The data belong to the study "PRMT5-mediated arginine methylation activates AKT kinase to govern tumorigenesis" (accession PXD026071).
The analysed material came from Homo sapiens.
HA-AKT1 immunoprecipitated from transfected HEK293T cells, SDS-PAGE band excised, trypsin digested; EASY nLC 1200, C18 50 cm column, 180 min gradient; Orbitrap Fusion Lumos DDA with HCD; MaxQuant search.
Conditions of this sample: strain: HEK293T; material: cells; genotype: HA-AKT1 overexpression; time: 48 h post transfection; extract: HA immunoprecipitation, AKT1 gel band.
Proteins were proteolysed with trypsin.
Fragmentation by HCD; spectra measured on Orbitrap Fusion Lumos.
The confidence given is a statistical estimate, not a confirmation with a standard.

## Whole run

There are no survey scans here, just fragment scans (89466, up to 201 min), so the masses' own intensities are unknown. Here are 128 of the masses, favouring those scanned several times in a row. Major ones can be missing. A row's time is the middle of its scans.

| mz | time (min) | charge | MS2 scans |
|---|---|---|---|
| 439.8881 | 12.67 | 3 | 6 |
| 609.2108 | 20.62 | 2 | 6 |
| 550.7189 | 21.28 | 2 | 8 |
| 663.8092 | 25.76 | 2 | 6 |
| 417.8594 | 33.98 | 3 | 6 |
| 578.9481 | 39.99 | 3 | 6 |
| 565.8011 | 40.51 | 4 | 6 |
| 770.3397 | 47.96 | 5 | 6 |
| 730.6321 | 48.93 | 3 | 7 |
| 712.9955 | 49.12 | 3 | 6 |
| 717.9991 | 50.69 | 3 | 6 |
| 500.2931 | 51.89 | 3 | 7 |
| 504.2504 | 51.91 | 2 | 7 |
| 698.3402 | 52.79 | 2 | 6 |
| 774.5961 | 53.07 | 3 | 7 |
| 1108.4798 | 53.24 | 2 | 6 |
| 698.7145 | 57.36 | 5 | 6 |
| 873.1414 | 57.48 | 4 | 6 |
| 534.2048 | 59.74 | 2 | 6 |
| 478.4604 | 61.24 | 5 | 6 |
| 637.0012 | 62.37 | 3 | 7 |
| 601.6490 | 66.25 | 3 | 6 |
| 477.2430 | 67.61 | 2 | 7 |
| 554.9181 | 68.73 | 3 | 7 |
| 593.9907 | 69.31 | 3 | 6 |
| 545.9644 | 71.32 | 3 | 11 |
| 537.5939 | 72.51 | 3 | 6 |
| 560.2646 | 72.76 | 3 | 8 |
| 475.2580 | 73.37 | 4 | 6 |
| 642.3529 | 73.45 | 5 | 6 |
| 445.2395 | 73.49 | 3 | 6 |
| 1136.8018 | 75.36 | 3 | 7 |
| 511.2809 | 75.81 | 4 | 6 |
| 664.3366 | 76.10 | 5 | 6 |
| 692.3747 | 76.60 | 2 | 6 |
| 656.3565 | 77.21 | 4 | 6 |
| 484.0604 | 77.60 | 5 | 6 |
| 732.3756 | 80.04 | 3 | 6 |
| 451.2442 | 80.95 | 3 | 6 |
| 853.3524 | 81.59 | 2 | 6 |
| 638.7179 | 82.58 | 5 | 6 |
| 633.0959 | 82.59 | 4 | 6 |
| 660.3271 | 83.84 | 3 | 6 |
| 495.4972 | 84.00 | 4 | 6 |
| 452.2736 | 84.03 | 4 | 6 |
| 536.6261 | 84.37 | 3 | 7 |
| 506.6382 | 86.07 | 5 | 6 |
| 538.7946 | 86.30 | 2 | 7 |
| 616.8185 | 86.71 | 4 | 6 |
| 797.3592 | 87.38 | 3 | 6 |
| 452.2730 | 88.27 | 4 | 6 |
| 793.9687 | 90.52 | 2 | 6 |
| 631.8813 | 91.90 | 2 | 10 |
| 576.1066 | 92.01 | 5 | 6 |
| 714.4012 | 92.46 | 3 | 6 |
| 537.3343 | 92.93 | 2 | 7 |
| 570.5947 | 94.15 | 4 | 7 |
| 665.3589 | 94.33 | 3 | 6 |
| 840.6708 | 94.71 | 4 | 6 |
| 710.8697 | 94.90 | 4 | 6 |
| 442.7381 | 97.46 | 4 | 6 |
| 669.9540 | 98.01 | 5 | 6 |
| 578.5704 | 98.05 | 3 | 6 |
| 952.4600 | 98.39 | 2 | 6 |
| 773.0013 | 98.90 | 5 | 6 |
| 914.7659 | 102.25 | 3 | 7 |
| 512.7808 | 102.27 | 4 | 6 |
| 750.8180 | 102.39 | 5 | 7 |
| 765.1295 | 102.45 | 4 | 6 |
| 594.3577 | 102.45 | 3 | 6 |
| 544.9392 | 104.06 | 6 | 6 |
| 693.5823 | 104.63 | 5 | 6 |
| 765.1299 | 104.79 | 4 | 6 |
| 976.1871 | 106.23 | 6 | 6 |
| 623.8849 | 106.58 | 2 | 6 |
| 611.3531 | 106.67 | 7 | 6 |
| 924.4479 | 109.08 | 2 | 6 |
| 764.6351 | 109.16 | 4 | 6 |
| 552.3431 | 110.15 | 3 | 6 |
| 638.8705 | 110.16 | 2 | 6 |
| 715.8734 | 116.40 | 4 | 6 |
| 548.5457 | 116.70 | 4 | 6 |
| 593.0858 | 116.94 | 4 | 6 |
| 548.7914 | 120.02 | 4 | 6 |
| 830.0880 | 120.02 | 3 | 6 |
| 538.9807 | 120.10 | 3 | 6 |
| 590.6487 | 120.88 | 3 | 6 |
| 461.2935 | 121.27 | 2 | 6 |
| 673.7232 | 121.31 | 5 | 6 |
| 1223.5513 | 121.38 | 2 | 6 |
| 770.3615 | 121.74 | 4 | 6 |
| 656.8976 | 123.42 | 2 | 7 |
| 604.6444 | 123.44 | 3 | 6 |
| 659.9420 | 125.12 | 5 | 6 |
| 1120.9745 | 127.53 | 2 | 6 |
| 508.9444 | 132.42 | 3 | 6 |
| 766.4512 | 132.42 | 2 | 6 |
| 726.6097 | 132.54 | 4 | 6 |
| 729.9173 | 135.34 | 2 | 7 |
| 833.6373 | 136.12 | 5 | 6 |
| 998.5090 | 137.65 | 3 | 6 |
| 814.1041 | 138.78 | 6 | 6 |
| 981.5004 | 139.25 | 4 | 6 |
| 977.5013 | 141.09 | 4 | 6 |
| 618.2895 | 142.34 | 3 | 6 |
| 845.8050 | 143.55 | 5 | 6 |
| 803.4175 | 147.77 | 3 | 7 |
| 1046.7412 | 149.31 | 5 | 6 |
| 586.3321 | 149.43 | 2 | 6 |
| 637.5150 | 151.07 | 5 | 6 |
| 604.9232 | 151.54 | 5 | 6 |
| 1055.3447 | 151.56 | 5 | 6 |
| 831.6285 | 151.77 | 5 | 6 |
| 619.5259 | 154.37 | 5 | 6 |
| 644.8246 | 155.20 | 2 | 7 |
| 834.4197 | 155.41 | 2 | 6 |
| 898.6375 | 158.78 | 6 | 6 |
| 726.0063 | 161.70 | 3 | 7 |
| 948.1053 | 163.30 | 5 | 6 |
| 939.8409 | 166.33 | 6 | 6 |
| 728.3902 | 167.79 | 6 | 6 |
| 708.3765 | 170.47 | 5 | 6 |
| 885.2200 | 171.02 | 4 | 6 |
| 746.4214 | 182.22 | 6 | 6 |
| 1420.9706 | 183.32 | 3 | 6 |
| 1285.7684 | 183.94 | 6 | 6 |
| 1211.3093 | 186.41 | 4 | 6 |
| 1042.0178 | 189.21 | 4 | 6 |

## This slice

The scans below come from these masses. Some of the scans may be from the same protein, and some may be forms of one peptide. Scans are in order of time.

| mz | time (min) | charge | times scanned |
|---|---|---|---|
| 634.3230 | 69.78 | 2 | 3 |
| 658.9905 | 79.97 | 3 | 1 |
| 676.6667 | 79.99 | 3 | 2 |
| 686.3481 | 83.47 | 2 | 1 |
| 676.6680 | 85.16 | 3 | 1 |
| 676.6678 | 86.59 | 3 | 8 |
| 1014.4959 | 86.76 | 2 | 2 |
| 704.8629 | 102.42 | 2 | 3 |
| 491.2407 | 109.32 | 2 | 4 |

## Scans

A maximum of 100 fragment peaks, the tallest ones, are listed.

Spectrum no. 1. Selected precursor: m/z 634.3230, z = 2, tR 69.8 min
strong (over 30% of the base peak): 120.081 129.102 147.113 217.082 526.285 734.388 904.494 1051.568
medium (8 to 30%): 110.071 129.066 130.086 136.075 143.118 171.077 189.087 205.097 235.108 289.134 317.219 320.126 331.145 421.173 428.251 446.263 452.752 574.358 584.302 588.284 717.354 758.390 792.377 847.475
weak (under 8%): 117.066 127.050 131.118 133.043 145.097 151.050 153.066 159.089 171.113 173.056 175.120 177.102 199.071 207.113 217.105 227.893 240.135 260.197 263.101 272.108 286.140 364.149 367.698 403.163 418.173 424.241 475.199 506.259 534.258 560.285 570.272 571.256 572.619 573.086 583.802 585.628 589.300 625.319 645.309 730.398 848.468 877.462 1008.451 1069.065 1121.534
Plausible peptides:
1) TDFGLC(cam)KEGIK (prob. 99%)
Source protein: RAC-alpha serine/threonine-protein kinase (AKT1, P31749)
Ion assignments:
120.081,immonium F
129.102,y1-H2O
130.086,y1-NH3
133.043,immonium C(cam)
143.118,internal-GL-CO
147.113,y1
171.113,internal-GL
177.102,internal-FG-CO
189.087,a2
199.071,b2-H2O
205.097,internal-FG
217.082,b2
260.197,y2
289.134,internal-C(cam)K
317.219,y3
320.126,internal-DFG
331.145,internal-GLC(cam)
364.149,b3
367.698,y6 2+
403.163,b4-H2O
421.173,b4
424.241,y7 2+
428.251,y4-H2O
446.263,y4
452.752,y8 2+
475.199,internal-C(cam)KEG
506.259,a5
526.285,y9 2+
534.258,b5
574.358,y5
583.802,y10 2+
584.302,y10 2+ M+1
625.319,precursor-H2O 2+
734.388,y6
847.475,y7
904.494,y8
1008.451,b9
1051.568,y9
1121.534,b10

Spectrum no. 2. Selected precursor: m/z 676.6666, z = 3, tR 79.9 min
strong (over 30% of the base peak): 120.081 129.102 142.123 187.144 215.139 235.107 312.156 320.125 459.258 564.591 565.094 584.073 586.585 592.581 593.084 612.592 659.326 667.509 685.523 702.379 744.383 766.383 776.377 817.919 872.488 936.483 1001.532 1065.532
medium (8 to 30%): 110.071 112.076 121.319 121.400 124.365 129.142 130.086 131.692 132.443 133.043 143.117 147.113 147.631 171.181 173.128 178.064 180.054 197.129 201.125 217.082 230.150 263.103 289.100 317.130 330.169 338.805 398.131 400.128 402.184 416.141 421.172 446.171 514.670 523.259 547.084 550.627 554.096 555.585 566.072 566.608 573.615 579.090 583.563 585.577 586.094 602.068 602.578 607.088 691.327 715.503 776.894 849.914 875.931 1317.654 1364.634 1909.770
Plausible peptides:
1) ITDFGLC(cam)K(fo)EGIKDGATM(ox)K (prob. 90%)
Source protein: RAC-alpha serine/threonine-protein kinase (AKT1, P31749)
Ion assignments:
120.081,immonium F
129.102,y1-H2O
130.086,y1-NH3
133.043,immonium C(cam)
147.113,y1
187.144,a2
197.129,b2-H2O
215.139,b2
230.150,y2-CH4SO
312.156,b3-H2O
320.125,internal-DFG
330.169,b3
421.172,internal-TDFG
446.171,internal-C(cam)K(fo)E
459.258,y5-CH4SO
523.259,y5
659.326,y12-CH4SO 2+
691.327,y12 2+
702.379,y7-CH4SO
744.383,y14-CH4SO 2+
766.383,y7
776.377,y14 2+
817.919,y15-CH4SO 2+
849.914,y15 2+
872.488,y9-CH4SO
936.483,y9
1001.532,y10-CH4SO
1065.532,y10
1317.654,y12-CH4SO
1364.634,y12-NH3

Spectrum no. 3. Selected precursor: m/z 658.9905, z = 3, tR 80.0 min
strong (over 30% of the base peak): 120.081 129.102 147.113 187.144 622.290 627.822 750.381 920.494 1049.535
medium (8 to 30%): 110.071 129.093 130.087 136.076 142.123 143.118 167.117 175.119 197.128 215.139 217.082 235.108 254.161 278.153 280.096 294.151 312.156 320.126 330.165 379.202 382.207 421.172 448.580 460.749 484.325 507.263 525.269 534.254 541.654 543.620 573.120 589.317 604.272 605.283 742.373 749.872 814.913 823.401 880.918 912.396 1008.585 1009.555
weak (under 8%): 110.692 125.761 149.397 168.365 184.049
Relative to scan 2, this peptide measures about 53.03 Da lighter. Recurring here: that scan's b2, b3 and y1. Moved by the same mass, divided by the ion's charge: scan 2's y14 2+ to 749.872, y15 2+ to 823.401.
Plausible peptides:
1) ITDFGLC(triox)KEGIKDGATMK (prob. 85%)
Source protein: RAC-alpha serine/threonine-protein kinase (AKT1, P31749)
Ion assignments:
120.081,immonium F
129.102,y1-H2O
130.087,y1-NH3
147.113,y1
187.144,a2
197.128,b2-H2O
215.139,b2
217.082,internal-TD
278.153,y2
280.096,internal-C(triox)K
312.156,b3-H2O
320.126,internal-DFG
330.165,b3
379.202,y3
421.172,internal-TDFG
460.749,y9 2+
507.263,y5
525.269,y10 2+
534.254,b5
589.317,y11 2+
604.272,y6-H2O
622.290,y6
749.872,y14 2+
750.381,y7
823.401,y15 2+
880.918,y16 2+
920.494,y9
1049.535,y10

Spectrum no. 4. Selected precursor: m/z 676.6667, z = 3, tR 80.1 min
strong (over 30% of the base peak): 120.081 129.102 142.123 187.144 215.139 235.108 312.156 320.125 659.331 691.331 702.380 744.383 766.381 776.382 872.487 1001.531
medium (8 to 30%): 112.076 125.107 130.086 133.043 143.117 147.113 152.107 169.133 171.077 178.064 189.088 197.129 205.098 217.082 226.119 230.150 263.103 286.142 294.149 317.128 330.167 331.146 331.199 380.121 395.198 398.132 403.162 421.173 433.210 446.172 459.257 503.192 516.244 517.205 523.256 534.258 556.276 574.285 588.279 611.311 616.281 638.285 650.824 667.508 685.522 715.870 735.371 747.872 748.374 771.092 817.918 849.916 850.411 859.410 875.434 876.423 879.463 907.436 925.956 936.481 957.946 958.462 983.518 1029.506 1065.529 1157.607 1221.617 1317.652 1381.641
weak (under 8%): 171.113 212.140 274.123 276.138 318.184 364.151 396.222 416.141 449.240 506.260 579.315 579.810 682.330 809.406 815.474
Same precursor as scan 2 and at about the same time. Recurring here: that scan's y1, y5, y7, y9, y10, y12 2+, y14 2+ and y15 2+.
Plausible peptides:
1) ITDFGLC(cam)K(fo)EGIKDGATM(ox)K (prob. 90%)
Source protein: RAC-alpha serine/threonine-protein kinase (AKT1, P31749)
Ion assignments:
120.081,immonium F
129.102,y1-H2O
130.086,y1-NH3
133.043,immonium C(cam)
147.113,y1
187.144,a2
197.129,b2-H2O
215.139,b2
230.150,y2-CH4SO
276.138,y2-H2O
294.149,y2
312.156,b3-H2O
318.184,internal-FGL
320.125,internal-DFG
330.167,b3
331.146,internal-GLC(cam)
331.199,y3-CH4SO
364.151,internal-TDF
395.198,y3
421.173,internal-TDFG
433.210,internal-DFGL
446.172,internal-C(cam)K(fo)E
459.257,y5-CH4SO
503.192,internal-C(cam)K(fo)EG
506.260,a5
516.244,b5-H2O
523.256,y5
534.258,b5
574.285,y6-CH4SO
579.315,y11-CH4SO 2+
611.311,y11 2+
638.285,y6
659.331,y12-CH4SO 2+
682.330,y12-H2O 2+
691.331,y12 2+
702.380,y7-CH4SO
715.870,y13-CH4SO 2+
744.383,y14-CH4SO 2+
747.872,y13 2+
748.374,y7-H2O
766.381,y7
776.382,y14 2+
817.918,y15-CH4SO 2+
849.916,y15 2+
850.411,y15 2+ M+1
859.410,b16-NH3 2+
872.487,y9-CH4SO
875.434,y16-CH4SO 2+
879.463,y8
907.436,y16 2+
925.956,y17-CH4SO 2+
936.481,y9
957.946,y17 2+
1001.531,y10-CH4SO
1065.529,y10
1221.617,y11
1317.652,y12-CH4SO
1381.641,y12

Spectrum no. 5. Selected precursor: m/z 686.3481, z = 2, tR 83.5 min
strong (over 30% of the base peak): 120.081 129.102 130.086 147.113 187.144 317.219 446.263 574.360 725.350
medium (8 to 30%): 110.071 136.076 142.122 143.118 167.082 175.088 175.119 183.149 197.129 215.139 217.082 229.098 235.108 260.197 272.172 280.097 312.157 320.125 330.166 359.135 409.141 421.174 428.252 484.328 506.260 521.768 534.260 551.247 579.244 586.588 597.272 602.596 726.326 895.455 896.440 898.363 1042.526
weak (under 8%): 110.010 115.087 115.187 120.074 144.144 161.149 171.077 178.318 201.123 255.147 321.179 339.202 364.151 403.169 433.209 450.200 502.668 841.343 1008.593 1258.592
Relative to scan 3, this peptide measures about 603.27 Da lighter. Recurring here: that scan's b2, b3, b5 and y1. Moved by the same mass, divided by the ion's charge: scan 3's y9 to 317.219 (y3 here), y10 to 446.263 (y4 here), y15 2+ to 521.768 (y9 2+ here).
Plausible peptides:
1) ITDFGLC(triox)KEGIK (prob. 90%)
Source protein: RAC-alpha serine/threonine-protein kinase (AKT1, P31749)
Ion assignments:
120.081,immonium F
129.102,y1-H2O
130.086,y1-NH3
147.113,y1
187.144,a2
197.129,b2-H2O
215.139,b2
217.082,internal-TD
260.197,y2
280.097,internal-C(triox)K
312.157,b3-H2O
317.219,y3
320.125,internal-DFG
330.166,b3
364.151,internal-TDF
409.141,internal-C(triox)KE
421.174,internal-TDFG
428.252,y4-H2O
433.209,internal-DFGL
446.263,y4
450.200,internal-GLC(triox)K
506.260,a5
521.768,y9 2+
534.260,b5
574.360,y5
725.350,y6
895.455,y8
1042.526,y9
1258.592,y11

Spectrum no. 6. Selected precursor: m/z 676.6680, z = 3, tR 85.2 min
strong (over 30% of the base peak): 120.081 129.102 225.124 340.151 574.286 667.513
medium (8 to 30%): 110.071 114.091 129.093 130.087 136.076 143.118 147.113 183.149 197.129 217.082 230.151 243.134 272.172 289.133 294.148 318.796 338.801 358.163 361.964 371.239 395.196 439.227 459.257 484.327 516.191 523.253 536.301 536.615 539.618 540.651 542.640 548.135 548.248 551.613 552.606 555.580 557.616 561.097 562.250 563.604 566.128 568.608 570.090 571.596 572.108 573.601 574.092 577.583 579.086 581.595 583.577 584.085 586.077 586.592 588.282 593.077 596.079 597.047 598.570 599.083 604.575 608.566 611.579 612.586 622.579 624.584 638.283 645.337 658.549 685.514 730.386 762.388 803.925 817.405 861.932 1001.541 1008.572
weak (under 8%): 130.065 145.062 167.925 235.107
Same precursor as scan 4, but 5 min later. A modification may sit on another residue here, which would move the fragments between the two sites. The peaks in common include scan 4's y1, y2, y3, y5 and y6.
Plausible peptides:
1) (fo)-ITDFGLC(cam)KEGIKDGATM(ox)K (prob. 85%)
Source protein: RAC-alpha serine/threonine-protein kinase (AKT1, P31749)
Ion assignments:
114.091,a1
120.081,immonium F
129.102,y1-H2O
130.087,y1-NH3
147.113,y1
225.124,b2-H2O
230.151,y2-CH4SO
243.134,b2
294.148,y2
340.151,b3-H2O
358.163,b3
395.196,y3
459.257,y5-CH4SO
523.253,y5
557.616,y15 3+
562.250,b5
574.286,y6-CH4SO
638.283,y6
730.386,y14-CH4SO 2+
762.388,y14 2+
817.405,b15 2+

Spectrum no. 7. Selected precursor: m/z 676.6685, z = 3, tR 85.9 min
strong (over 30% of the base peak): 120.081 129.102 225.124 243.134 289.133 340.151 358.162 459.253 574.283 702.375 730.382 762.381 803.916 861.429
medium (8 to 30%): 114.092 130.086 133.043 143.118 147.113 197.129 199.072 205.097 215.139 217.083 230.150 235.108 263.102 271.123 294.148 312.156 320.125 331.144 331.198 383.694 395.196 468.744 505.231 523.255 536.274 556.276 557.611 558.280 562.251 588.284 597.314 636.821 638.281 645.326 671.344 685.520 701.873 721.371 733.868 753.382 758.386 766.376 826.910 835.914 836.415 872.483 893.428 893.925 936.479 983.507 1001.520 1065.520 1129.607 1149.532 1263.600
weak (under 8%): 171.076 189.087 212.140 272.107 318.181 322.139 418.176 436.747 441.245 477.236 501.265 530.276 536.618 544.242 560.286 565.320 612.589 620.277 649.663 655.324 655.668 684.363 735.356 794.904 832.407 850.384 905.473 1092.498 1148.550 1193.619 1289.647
The same precursor as scan 6. Shared peaks include scan 6's b5, y1, y2, y3, y5, y6, y14 2+ and y15 3+.
Plausible peptides:
1) (fo)-ITDFGLC(cam)KEGIKDGATM(ox)K (prob. 85%)
Source protein: RAC-alpha serine/threonine-protein kinase (AKT1, P31749)
Ion assignments:
114.092,a1
120.081,immonium F
129.102,y1-H2O
130.086,y1-NH3
133.043,immonium C(cam)
147.113,y1
189.087,internal-TD-CO
199.072,internal-TD-H2O
205.097,internal-FG
215.139,a2
217.083,internal-TD
225.124,b2-H2O
230.150,y2-CH4SO
235.108,internal-DF-CO
243.134,b2
263.102,internal-DF
289.133,internal-C(cam)K
294.148,y2
318.181,internal-FGL
320.125,internal-DFG
331.144,internal-GLC(cam)
331.198,y3-CH4SO
340.151,b3-H2O
358.162,b3
383.694,y7 2+
395.196,y3
418.176,internal-C(cam)KE
436.747,y9-CH4SO 2+
459.253,y5-CH4SO
468.744,y9 2+
477.236,a4
505.231,b4
523.255,y5
544.242,b5-H2O
557.611,y15 3+
562.251,b5
574.283,y6-CH4SO
597.314,y11 2+
620.277,y6-H2O
638.281,y6
701.873,y13-CH4SO 2+
702.375,y7-CH4SO
730.382,y14-CH4SO 2+
733.868,y13 2+
762.381,y14 2+
766.376,y7
803.916,y15-CH4SO 2+
826.910,y15-H2O 2+
835.914,y15 2+
836.415,y15 2+ M+1
861.429,y16-CH4SO 2+
872.483,y9-CH4SO
893.428,y16 2+
893.925,y16 2+ M+1
936.479,y9
1001.520,y10-CH4SO
1065.520,y10
1092.498,b9
1149.532,b10
1193.619,y11
1289.647,y12-CH4SO

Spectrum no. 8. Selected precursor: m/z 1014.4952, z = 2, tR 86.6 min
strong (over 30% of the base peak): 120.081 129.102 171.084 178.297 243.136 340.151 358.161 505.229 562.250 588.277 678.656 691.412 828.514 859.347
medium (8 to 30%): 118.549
Plausible peptides:
1) (fo)-ITDFGLC(cam)KEGIKDGATM(ox)K (prob. 40%)
Source protein: RAC-alpha serine/threonine-protein kinase (AKT1, P31749), if the peptide is right
Ion assignments:
120.081,immonium F
129.102,y1-H2O
243.136,b2
340.151,b3-H2O
358.161,b3
505.229,b4
562.250,b5

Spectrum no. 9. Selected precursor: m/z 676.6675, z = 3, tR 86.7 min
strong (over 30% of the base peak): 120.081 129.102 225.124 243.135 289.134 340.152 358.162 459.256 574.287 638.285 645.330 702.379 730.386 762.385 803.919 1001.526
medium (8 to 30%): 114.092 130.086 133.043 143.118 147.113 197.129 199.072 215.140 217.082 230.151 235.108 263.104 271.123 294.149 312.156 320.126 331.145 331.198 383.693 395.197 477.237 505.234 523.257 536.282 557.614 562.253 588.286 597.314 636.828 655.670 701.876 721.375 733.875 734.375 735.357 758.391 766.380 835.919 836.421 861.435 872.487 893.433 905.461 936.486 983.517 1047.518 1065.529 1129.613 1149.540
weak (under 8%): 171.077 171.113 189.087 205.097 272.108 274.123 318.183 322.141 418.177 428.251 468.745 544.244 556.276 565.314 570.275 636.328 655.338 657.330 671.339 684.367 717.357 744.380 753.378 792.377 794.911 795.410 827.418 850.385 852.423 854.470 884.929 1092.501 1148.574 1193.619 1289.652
Same precursor as scan 6, but 2 min later. Recurring here: that scan's b5, y1, y2, y3, y5, y6, y14 2+ and y15 3+.
Plausible peptides:
1) (fo)-ITDFGLC(cam)KEGIKDGATM(ox)K (prob. 85%)
Source protein: RAC-alpha serine/threonine-protein kinase (AKT1, P31749)
Ion assignments:
114.092,a1
120.081,immonium F
129.102,y1-H2O
130.086,y1-NH3
133.043,immonium C(cam)
143.118,internal-GL-CO
147.113,y1
171.113,internal-GL
189.087,internal-TD-CO
199.072,internal-TD-H2O
205.097,internal-FG
215.140,a2
217.082,internal-TD
225.124,b2-H2O
230.151,y2-CH4SO
235.108,internal-DF-CO
243.135,b2
263.104,internal-DF
274.123,internal-LC(cam)
289.134,internal-C(cam)K
294.149,y2
318.183,internal-FGL
320.126,internal-DFG
331.145,internal-GLC(cam)
331.198,y3-CH4SO
340.152,b3-H2O
358.162,b3
383.693,y7 2+
395.197,y3
418.177,internal-C(cam)KE
428.251,internal-KEGI
459.256,y5-CH4SO
468.745,y9 2+
477.237,a4
505.234,b4
523.257,y5
544.244,b5-H2O
557.614,y15 3+
562.253,b5
565.314,y11-CH4SO 2+
574.287,y6-CH4SO
597.314,y11 2+
638.285,y6
655.338,precursor-CH4SO 3+
655.670,precursor-CH4SO 3+ M+1
657.330,b6-H2O
701.876,y13-CH4SO 2+
702.379,y7-CH4SO
730.386,y14-CH4SO 2+
733.875,y13 2+
734.375,y13 2+ M+1
753.378,b13 2+
762.385,y14 2+
766.380,y7
803.919,y15-CH4SO 2+
835.919,y15 2+
836.421,y15 2+ M+1
861.435,y16-CH4SO 2+
872.487,y9-CH4SO
884.929,y16-NH3 2+
893.433,y16 2+
936.486,y9
1001.526,y10-CH4SO
1047.518,y10-H2O
1065.529,y10
1092.501,b9
1149.540,b10
1193.619,y11
1289.652,y12-CH4SO

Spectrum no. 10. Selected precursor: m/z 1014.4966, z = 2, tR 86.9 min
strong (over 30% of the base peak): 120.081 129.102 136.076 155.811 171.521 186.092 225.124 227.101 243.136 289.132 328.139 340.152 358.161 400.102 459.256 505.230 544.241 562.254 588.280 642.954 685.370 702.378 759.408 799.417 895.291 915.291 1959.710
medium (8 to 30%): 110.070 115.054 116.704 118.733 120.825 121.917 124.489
Plausible peptides:
1) (fo)-ITDFGLC(cam)KEGIKDGATM(ox)K (prob. 40%)
Source protein: RAC-alpha serine/threonine-protein kinase (AKT1, P31749), if the peptide is right
Ion assignments:
120.081,immonium F
129.102,y1-H2O
225.124,b2-H2O
243.136,b2
340.152,b3-H2O
358.161,b3
459.256,y5-CH4SO
505.230,b4
544.241,b5-H2O
562.254,b5
702.378,y7-CH4SO

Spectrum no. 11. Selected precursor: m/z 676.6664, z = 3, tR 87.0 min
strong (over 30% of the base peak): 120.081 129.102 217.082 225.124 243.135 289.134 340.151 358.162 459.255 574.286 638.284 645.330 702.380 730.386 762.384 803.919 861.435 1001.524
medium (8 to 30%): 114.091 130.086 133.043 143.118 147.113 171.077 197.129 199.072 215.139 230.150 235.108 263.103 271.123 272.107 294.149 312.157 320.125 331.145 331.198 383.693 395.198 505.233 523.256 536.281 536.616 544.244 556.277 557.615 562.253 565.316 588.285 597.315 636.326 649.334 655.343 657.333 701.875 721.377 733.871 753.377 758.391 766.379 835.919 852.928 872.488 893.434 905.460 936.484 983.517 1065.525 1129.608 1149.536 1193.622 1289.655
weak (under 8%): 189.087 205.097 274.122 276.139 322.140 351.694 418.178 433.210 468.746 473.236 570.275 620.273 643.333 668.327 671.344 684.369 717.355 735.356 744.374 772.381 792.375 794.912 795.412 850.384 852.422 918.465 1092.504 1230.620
The same precursor as scan 2, but 7 min later. A modification may sit on another residue here, which would move the fragments between the two sites. Shared peaks include scan 2's y1, y5, y7, y9 and y10.
Plausible peptides:
1) (fo)-ITDFGLC(cam)KEGIKDGATM(ox)K (prob. 85%)
2) IT(fo)DFGLC(cam)KEGIKDGATM(ox)K (prob. 5%)
Localization is not certain.
Source protein: RAC-alpha serine/threonine-protein kinase (AKT1, P31749)
Ion assignments (top candidate):
114.091,a1
120.081,immonium F
129.102,y1-H2O
130.086,y1-NH3
133.043,immonium C(cam)
147.113,y1
189.087,internal-TD-CO
199.072,internal-TD-H2O
205.097,internal-FG
215.139,a2
217.082,internal-TD
225.124,b2-H2O
230.150,y2-CH4SO
235.108,internal-DF-CO
243.135,b2
263.103,internal-DF
274.122,internal-LC(cam)
276.139,y2-H2O
289.134,internal-C(cam)K
294.149,y2
320.125,internal-DFG
331.145,internal-GLC(cam)
331.198,y3-CH4SO
340.151,b3-H2O
351.694,y7-CH4SO 2+
358.162,b3
383.693,y7 2+
395.198,y3
418.178,internal-C(cam)KE
433.210,internal-DFGL
459.255,y5-CH4SO
468.746,y9 2+
505.233,b4
523.256,y5
544.244,b5-H2O
557.615,y15 3+
562.253,b5
565.316,y11-CH4SO 2+
574.286,y6-CH4SO
597.315,y11 2+
620.273,y6-H2O
638.284,y6
657.333,b6-H2O
668.327,y12-H2O 2+
701.875,y13-CH4SO 2+
702.380,y7-CH4SO
730.386,y14-CH4SO 2+
733.871,y13 2+
753.377,b13 2+
762.384,y14 2+
766.379,y7
803.919,y15-CH4SO 2+
835.919,y15 2+
861.435,y16-CH4SO 2+
872.488,y9-CH4SO
893.434,y16 2+
936.484,y9
1001.524,y10-CH4SO
1065.525,y10
1092.504,b9
1149.536,b10
1193.622,y11
1289.655,y12-CH4SO

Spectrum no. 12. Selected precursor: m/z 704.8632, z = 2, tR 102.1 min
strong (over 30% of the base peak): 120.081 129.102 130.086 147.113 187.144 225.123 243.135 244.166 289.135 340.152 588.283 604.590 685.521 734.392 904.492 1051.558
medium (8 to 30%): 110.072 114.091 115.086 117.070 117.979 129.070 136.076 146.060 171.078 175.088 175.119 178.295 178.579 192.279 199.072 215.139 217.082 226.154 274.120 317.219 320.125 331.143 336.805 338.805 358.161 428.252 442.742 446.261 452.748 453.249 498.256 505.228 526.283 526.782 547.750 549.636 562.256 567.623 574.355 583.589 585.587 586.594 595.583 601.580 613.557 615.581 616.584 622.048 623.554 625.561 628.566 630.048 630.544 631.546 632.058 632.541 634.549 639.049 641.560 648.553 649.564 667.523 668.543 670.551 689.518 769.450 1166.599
Against scan 5, this peptide measures about 37.03 Da heavier. The peaks in common include scan 5's y1, y3, y4 and y5.
Plausible peptides:
1) (fo)-ITDFGLC(cam)KEGIK (prob. 85%)
Source protein: RAC-alpha serine/threonine-protein kinase (AKT1, P31749)
Ion assignments:
114.091,a1
120.081,immonium F
129.102,y1-H2O
130.086,y1-NH3
147.113,y1
215.139,a2
225.123,b2-H2O
243.135,b2
317.219,y3
320.125,internal-DFG
331.143,internal-GLC(cam)
340.152,b3-H2O
358.161,b3
428.252,y4-H2O
446.261,y4
452.748,y8 2+
505.228,b4
526.283,y9 2+
526.782,y9 2+ M+1
562.256,b5
574.355,y5
734.392,y6
904.492,y8
1051.558,y9
1166.599,y10

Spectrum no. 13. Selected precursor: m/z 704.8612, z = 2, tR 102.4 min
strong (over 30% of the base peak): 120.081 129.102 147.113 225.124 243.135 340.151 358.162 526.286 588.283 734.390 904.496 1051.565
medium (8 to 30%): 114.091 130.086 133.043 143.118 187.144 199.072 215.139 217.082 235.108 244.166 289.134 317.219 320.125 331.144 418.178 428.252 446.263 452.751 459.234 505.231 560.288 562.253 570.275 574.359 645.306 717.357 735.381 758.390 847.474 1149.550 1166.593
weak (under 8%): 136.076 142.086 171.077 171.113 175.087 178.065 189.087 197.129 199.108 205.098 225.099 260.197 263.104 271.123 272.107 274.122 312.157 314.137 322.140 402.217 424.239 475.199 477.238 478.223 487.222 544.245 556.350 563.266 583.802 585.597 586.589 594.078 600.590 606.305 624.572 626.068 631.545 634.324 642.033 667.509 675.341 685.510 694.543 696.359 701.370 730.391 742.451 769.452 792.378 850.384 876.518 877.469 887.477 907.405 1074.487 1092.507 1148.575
Same precursor as scan 12 and at about the same time. Recurring here: scan 12's y4, y5, y6, y8, y8 2+, y9, y9 2+ and y10.
Plausible peptides:
1) (fo)-ITDFGLC(cam)KEGIK (prob. 90%)
Source protein: RAC-alpha serine/threonine-protein kinase (AKT1, P31749)
Ion assignments:
114.091,a1
120.081,immonium F
129.102,y1-H2O
130.086,y1-NH3
133.043,immonium C(cam)
142.086,b1
143.118,internal-GL-CO
147.113,y1
171.113,internal-GL
189.087,internal-TD-CO
199.072,internal-TD-H2O
205.098,internal-FG
215.139,a2
217.082,internal-TD
225.124,b2-H2O
235.108,internal-DF-CO
243.135,b2
260.197,y2
263.104,internal-DF
274.122,internal-LC(cam)
289.134,internal-C(cam)K
317.219,y3
320.125,internal-DFG
331.144,internal-GLC(cam)
340.151,b3-H2O
358.162,b3
402.217,internal-LC(cam)K
418.178,internal-C(cam)KE
424.239,y7 2+
428.252,y4-H2O
446.263,y4
452.751,y8 2+
475.199,internal-C(cam)KEG
477.238,a4
487.222,b4-H2O
505.231,b4
526.286,y9 2+
544.245,b5-H2O
556.350,y5-H2O
562.253,b5
574.359,y5
583.802,y10 2+
634.324,y11 2+
675.341,b6
717.357,y6-NH3
734.390,y6
847.474,y7
887.477,y8-NH3
904.496,y8
1051.565,y9
1074.487,b9-H2O
1092.507,b9
1148.575,y10-H2O
1166.593,y10

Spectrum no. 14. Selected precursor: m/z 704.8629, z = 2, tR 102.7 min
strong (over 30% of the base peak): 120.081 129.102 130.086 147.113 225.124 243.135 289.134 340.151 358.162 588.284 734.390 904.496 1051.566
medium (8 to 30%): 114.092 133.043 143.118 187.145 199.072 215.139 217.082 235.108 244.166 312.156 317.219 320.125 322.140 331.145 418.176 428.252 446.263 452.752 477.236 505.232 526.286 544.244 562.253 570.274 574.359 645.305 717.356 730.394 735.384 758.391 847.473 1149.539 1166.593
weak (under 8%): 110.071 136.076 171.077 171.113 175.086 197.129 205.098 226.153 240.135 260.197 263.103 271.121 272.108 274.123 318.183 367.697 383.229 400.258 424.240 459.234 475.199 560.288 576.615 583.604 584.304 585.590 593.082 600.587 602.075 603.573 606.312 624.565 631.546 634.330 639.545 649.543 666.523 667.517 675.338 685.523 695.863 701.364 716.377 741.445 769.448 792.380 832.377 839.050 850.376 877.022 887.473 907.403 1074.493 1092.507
The same precursor as scan 12. The peaks in common include scan 12's y4, y5, y6, y8, y8 2+, y9, y9 2+ and y10.
Plausible peptides:
1) (fo)-ITDFGLC(cam)KEGIK (prob. 90%)
Source protein: RAC-alpha serine/threonine-protein kinase (AKT1, P31749)
Ion assignments:
114.092,a1
120.081,immonium F
129.102,y1-H2O
130.086,y1-NH3
133.043,immonium C(cam)
143.118,internal-GL-CO
147.113,y1
171.113,internal-GL
199.072,internal-TD-H2O
205.098,internal-FG
215.139,a2
217.082,internal-TD
225.124,b2-H2O
235.108,internal-DF-CO
243.135,b2
260.197,y2
263.103,internal-DF
274.123,internal-LC(cam)
289.134,internal-C(cam)K
317.219,y3
318.183,internal-FGL
320.125,internal-DFG
331.145,internal-GLC(cam)
340.151,b3-H2O
358.162,b3
367.697,y6 2+
418.176,internal-C(cam)KE
424.240,y7 2+
428.252,y4-H2O
446.263,y4
452.752,y8 2+
475.199,internal-C(cam)KEG
477.236,a4
505.232,b4
526.286,y9 2+
544.244,b5-H2O
562.253,b5
574.359,y5
634.330,y11 2+
675.338,b6
695.863,precursor-H2O 2+
716.377,y6-H2O
717.356,y6-NH3
734.390,y6
847.473,y7
887.473,y8-NH3
904.496,y8
1051.566,y9
1074.493,b9-H2O
1092.507,b9
1149.539,b10
1166.593,y10

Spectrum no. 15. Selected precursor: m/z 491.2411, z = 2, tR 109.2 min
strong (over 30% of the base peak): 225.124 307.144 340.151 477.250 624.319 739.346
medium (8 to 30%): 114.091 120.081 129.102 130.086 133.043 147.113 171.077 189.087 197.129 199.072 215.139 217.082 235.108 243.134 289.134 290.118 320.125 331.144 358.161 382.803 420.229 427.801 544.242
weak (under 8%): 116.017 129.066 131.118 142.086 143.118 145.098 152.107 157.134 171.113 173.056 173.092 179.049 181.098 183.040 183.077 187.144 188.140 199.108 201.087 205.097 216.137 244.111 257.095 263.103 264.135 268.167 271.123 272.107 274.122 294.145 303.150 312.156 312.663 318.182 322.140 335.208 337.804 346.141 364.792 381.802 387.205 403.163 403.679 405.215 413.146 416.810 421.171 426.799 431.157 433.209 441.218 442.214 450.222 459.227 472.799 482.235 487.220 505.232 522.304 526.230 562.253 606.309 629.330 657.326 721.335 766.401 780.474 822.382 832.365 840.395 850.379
Compared with scan 13, this peptide measures about 427.24 Da lighter. The peaks in common include that scan's b1, b2, b3, b4, b5 and y1. Moved by the same mass, divided by the ion's charge: scan 13's y6 to 307.144 (y2 here), y7 to 420.229 (y3 here), y8 to 477.250 (y4 here), y9 to 624.319 (y5 here), y9 2+ to 312.663 (y5 2+ here).
Plausible peptides:
1) (fo)-ITDFGLC(cam)K (prob. 85%)
Source protein: RAC-alpha serine/threonine-protein kinase (AKT1, P31749) (or a close relative)
Ion assignments:
114.091,a1
120.081,immonium F
129.102,y1-H2O
130.086,y1-NH3
133.043,immonium C(cam)
142.086,b1
143.118,internal-GL-CO
147.113,y1
171.113,internal-GL
189.087,internal-TD-CO
199.072,internal-TD-H2O
205.097,internal-FG
215.139,a2
217.082,internal-TD
225.124,b2-H2O
235.108,internal-DF-CO
243.134,b2
263.103,internal-DF
274.122,internal-LC(cam)
289.134,y2-H2O
290.118,y2-NH3
307.144,y2
312.663,y5 2+
318.182,internal-FGL
320.125,internal-DFG
331.144,internal-GLC(cam)
340.151,b3-H2O
358.161,b3
420.229,y3
421.171,internal-TDFG
433.209,internal-DFGL
477.250,y4
482.235,precursor-H2O 2+
487.220,b4-H2O
505.232,b4
544.242,b5-H2O
562.253,b5
624.319,y5
657.326,b6-H2O
721.335,y6-H2O
739.346,y6
822.382,y7-H2O
840.395,y7

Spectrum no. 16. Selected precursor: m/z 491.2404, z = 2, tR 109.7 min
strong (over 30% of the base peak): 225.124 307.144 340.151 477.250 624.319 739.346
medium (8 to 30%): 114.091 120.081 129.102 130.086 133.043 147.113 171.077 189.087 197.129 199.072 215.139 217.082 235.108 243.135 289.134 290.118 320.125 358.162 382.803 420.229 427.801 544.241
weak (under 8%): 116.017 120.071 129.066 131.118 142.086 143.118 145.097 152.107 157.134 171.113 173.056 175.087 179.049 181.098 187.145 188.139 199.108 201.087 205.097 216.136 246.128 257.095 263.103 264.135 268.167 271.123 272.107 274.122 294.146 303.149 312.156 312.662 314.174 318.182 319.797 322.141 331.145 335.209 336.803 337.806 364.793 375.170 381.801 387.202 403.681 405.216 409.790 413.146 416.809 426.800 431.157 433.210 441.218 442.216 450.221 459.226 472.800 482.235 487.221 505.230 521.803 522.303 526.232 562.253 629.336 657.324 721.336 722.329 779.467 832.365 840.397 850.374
Same precursor as scan 15. Recurring here: that scan's y1, y2, y3, y4, y5, y5 2+, y6 and y7.
Plausible peptides:
1) (fo)-ITDFGLC(cam)K (prob. 80%)
2) IT(fo)DFGLC(cam)K (prob. 5%)
Localization is not certain.
Source protein: RAC-alpha serine/threonine-protein kinase (AKT1, P31749) (or a close relative)
Ion assignments (top candidate):
114.091,a1
120.081,immonium F
129.102,y1-H2O
130.086,y1-NH3
133.043,immonium C(cam)
142.086,b1
143.118,internal-GL-CO
147.113,y1
171.113,internal-GL
189.087,internal-TD-CO
199.072,internal-TD-H2O
205.097,internal-FG
215.139,a2
217.082,internal-TD
225.124,b2-H2O
235.108,internal-DF-CO
243.135,b2
246.128,internal-LC(cam)-CO
263.103,internal-DF
274.122,internal-LC(cam)
289.134,y2-H2O
290.118,y2-NH3
307.144,y2
312.662,y5 2+
318.182,internal-FGL
320.125,internal-DFG
331.145,internal-GLC(cam)
340.151,b3-H2O
358.162,b3
420.229,y3
433.210,internal-DFGL
477.250,y4
482.235,precursor-H2O 2+
487.221,b4-H2O
505.230,b4
544.241,b5-H2O
562.253,b5
624.319,y5
657.324,b6-H2O
721.336,y6-H2O
739.346,y6
840.397,y7

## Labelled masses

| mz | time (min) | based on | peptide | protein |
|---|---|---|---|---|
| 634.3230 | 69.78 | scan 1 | TDFGLC(cam)KEGIK | AKT1 |
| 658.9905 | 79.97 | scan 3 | ITDFGLC(triox)KEGIKDGATMK | AKT1 |
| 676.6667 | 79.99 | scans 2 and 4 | ITDFGLC(cam)K(fo)EGIKDGATM(ox)K | AKT1 |
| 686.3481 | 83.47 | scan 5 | ITDFGLC(triox)KEGIK | AKT1 |
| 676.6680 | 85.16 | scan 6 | (fo)-ITDFGLC(cam)KEGIKDGATM(ox)K | AKT1 |
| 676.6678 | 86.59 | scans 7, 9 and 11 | (fo)-ITDFGLC(cam)KEGIKDGATM(ox)K | AKT1 |
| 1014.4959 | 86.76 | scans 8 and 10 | (fo)-ITDFGLC(cam)KEGIKDGATM(ox)K (only a guess) | AKT1, if the peptide is right |
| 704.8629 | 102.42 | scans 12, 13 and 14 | (fo)-ITDFGLC(cam)KEGIK | AKT1 |
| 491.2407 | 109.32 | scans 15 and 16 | (fo)-ITDFGLC(cam)K | AKT1 (or a close relative) |

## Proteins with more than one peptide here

- Scans 1, 2, 3, 4, 5, 6, 7, 9, 11, 12, 13, 14, 15 and 16: 4 peptides of RAC-alpha serine/threonine-protein kinase (AKT1, P31749). These scans cover residues 290-307 of its 480 residues. 1 of the peptides could also come from a close relative. Scans 8 and 10 may belong here too.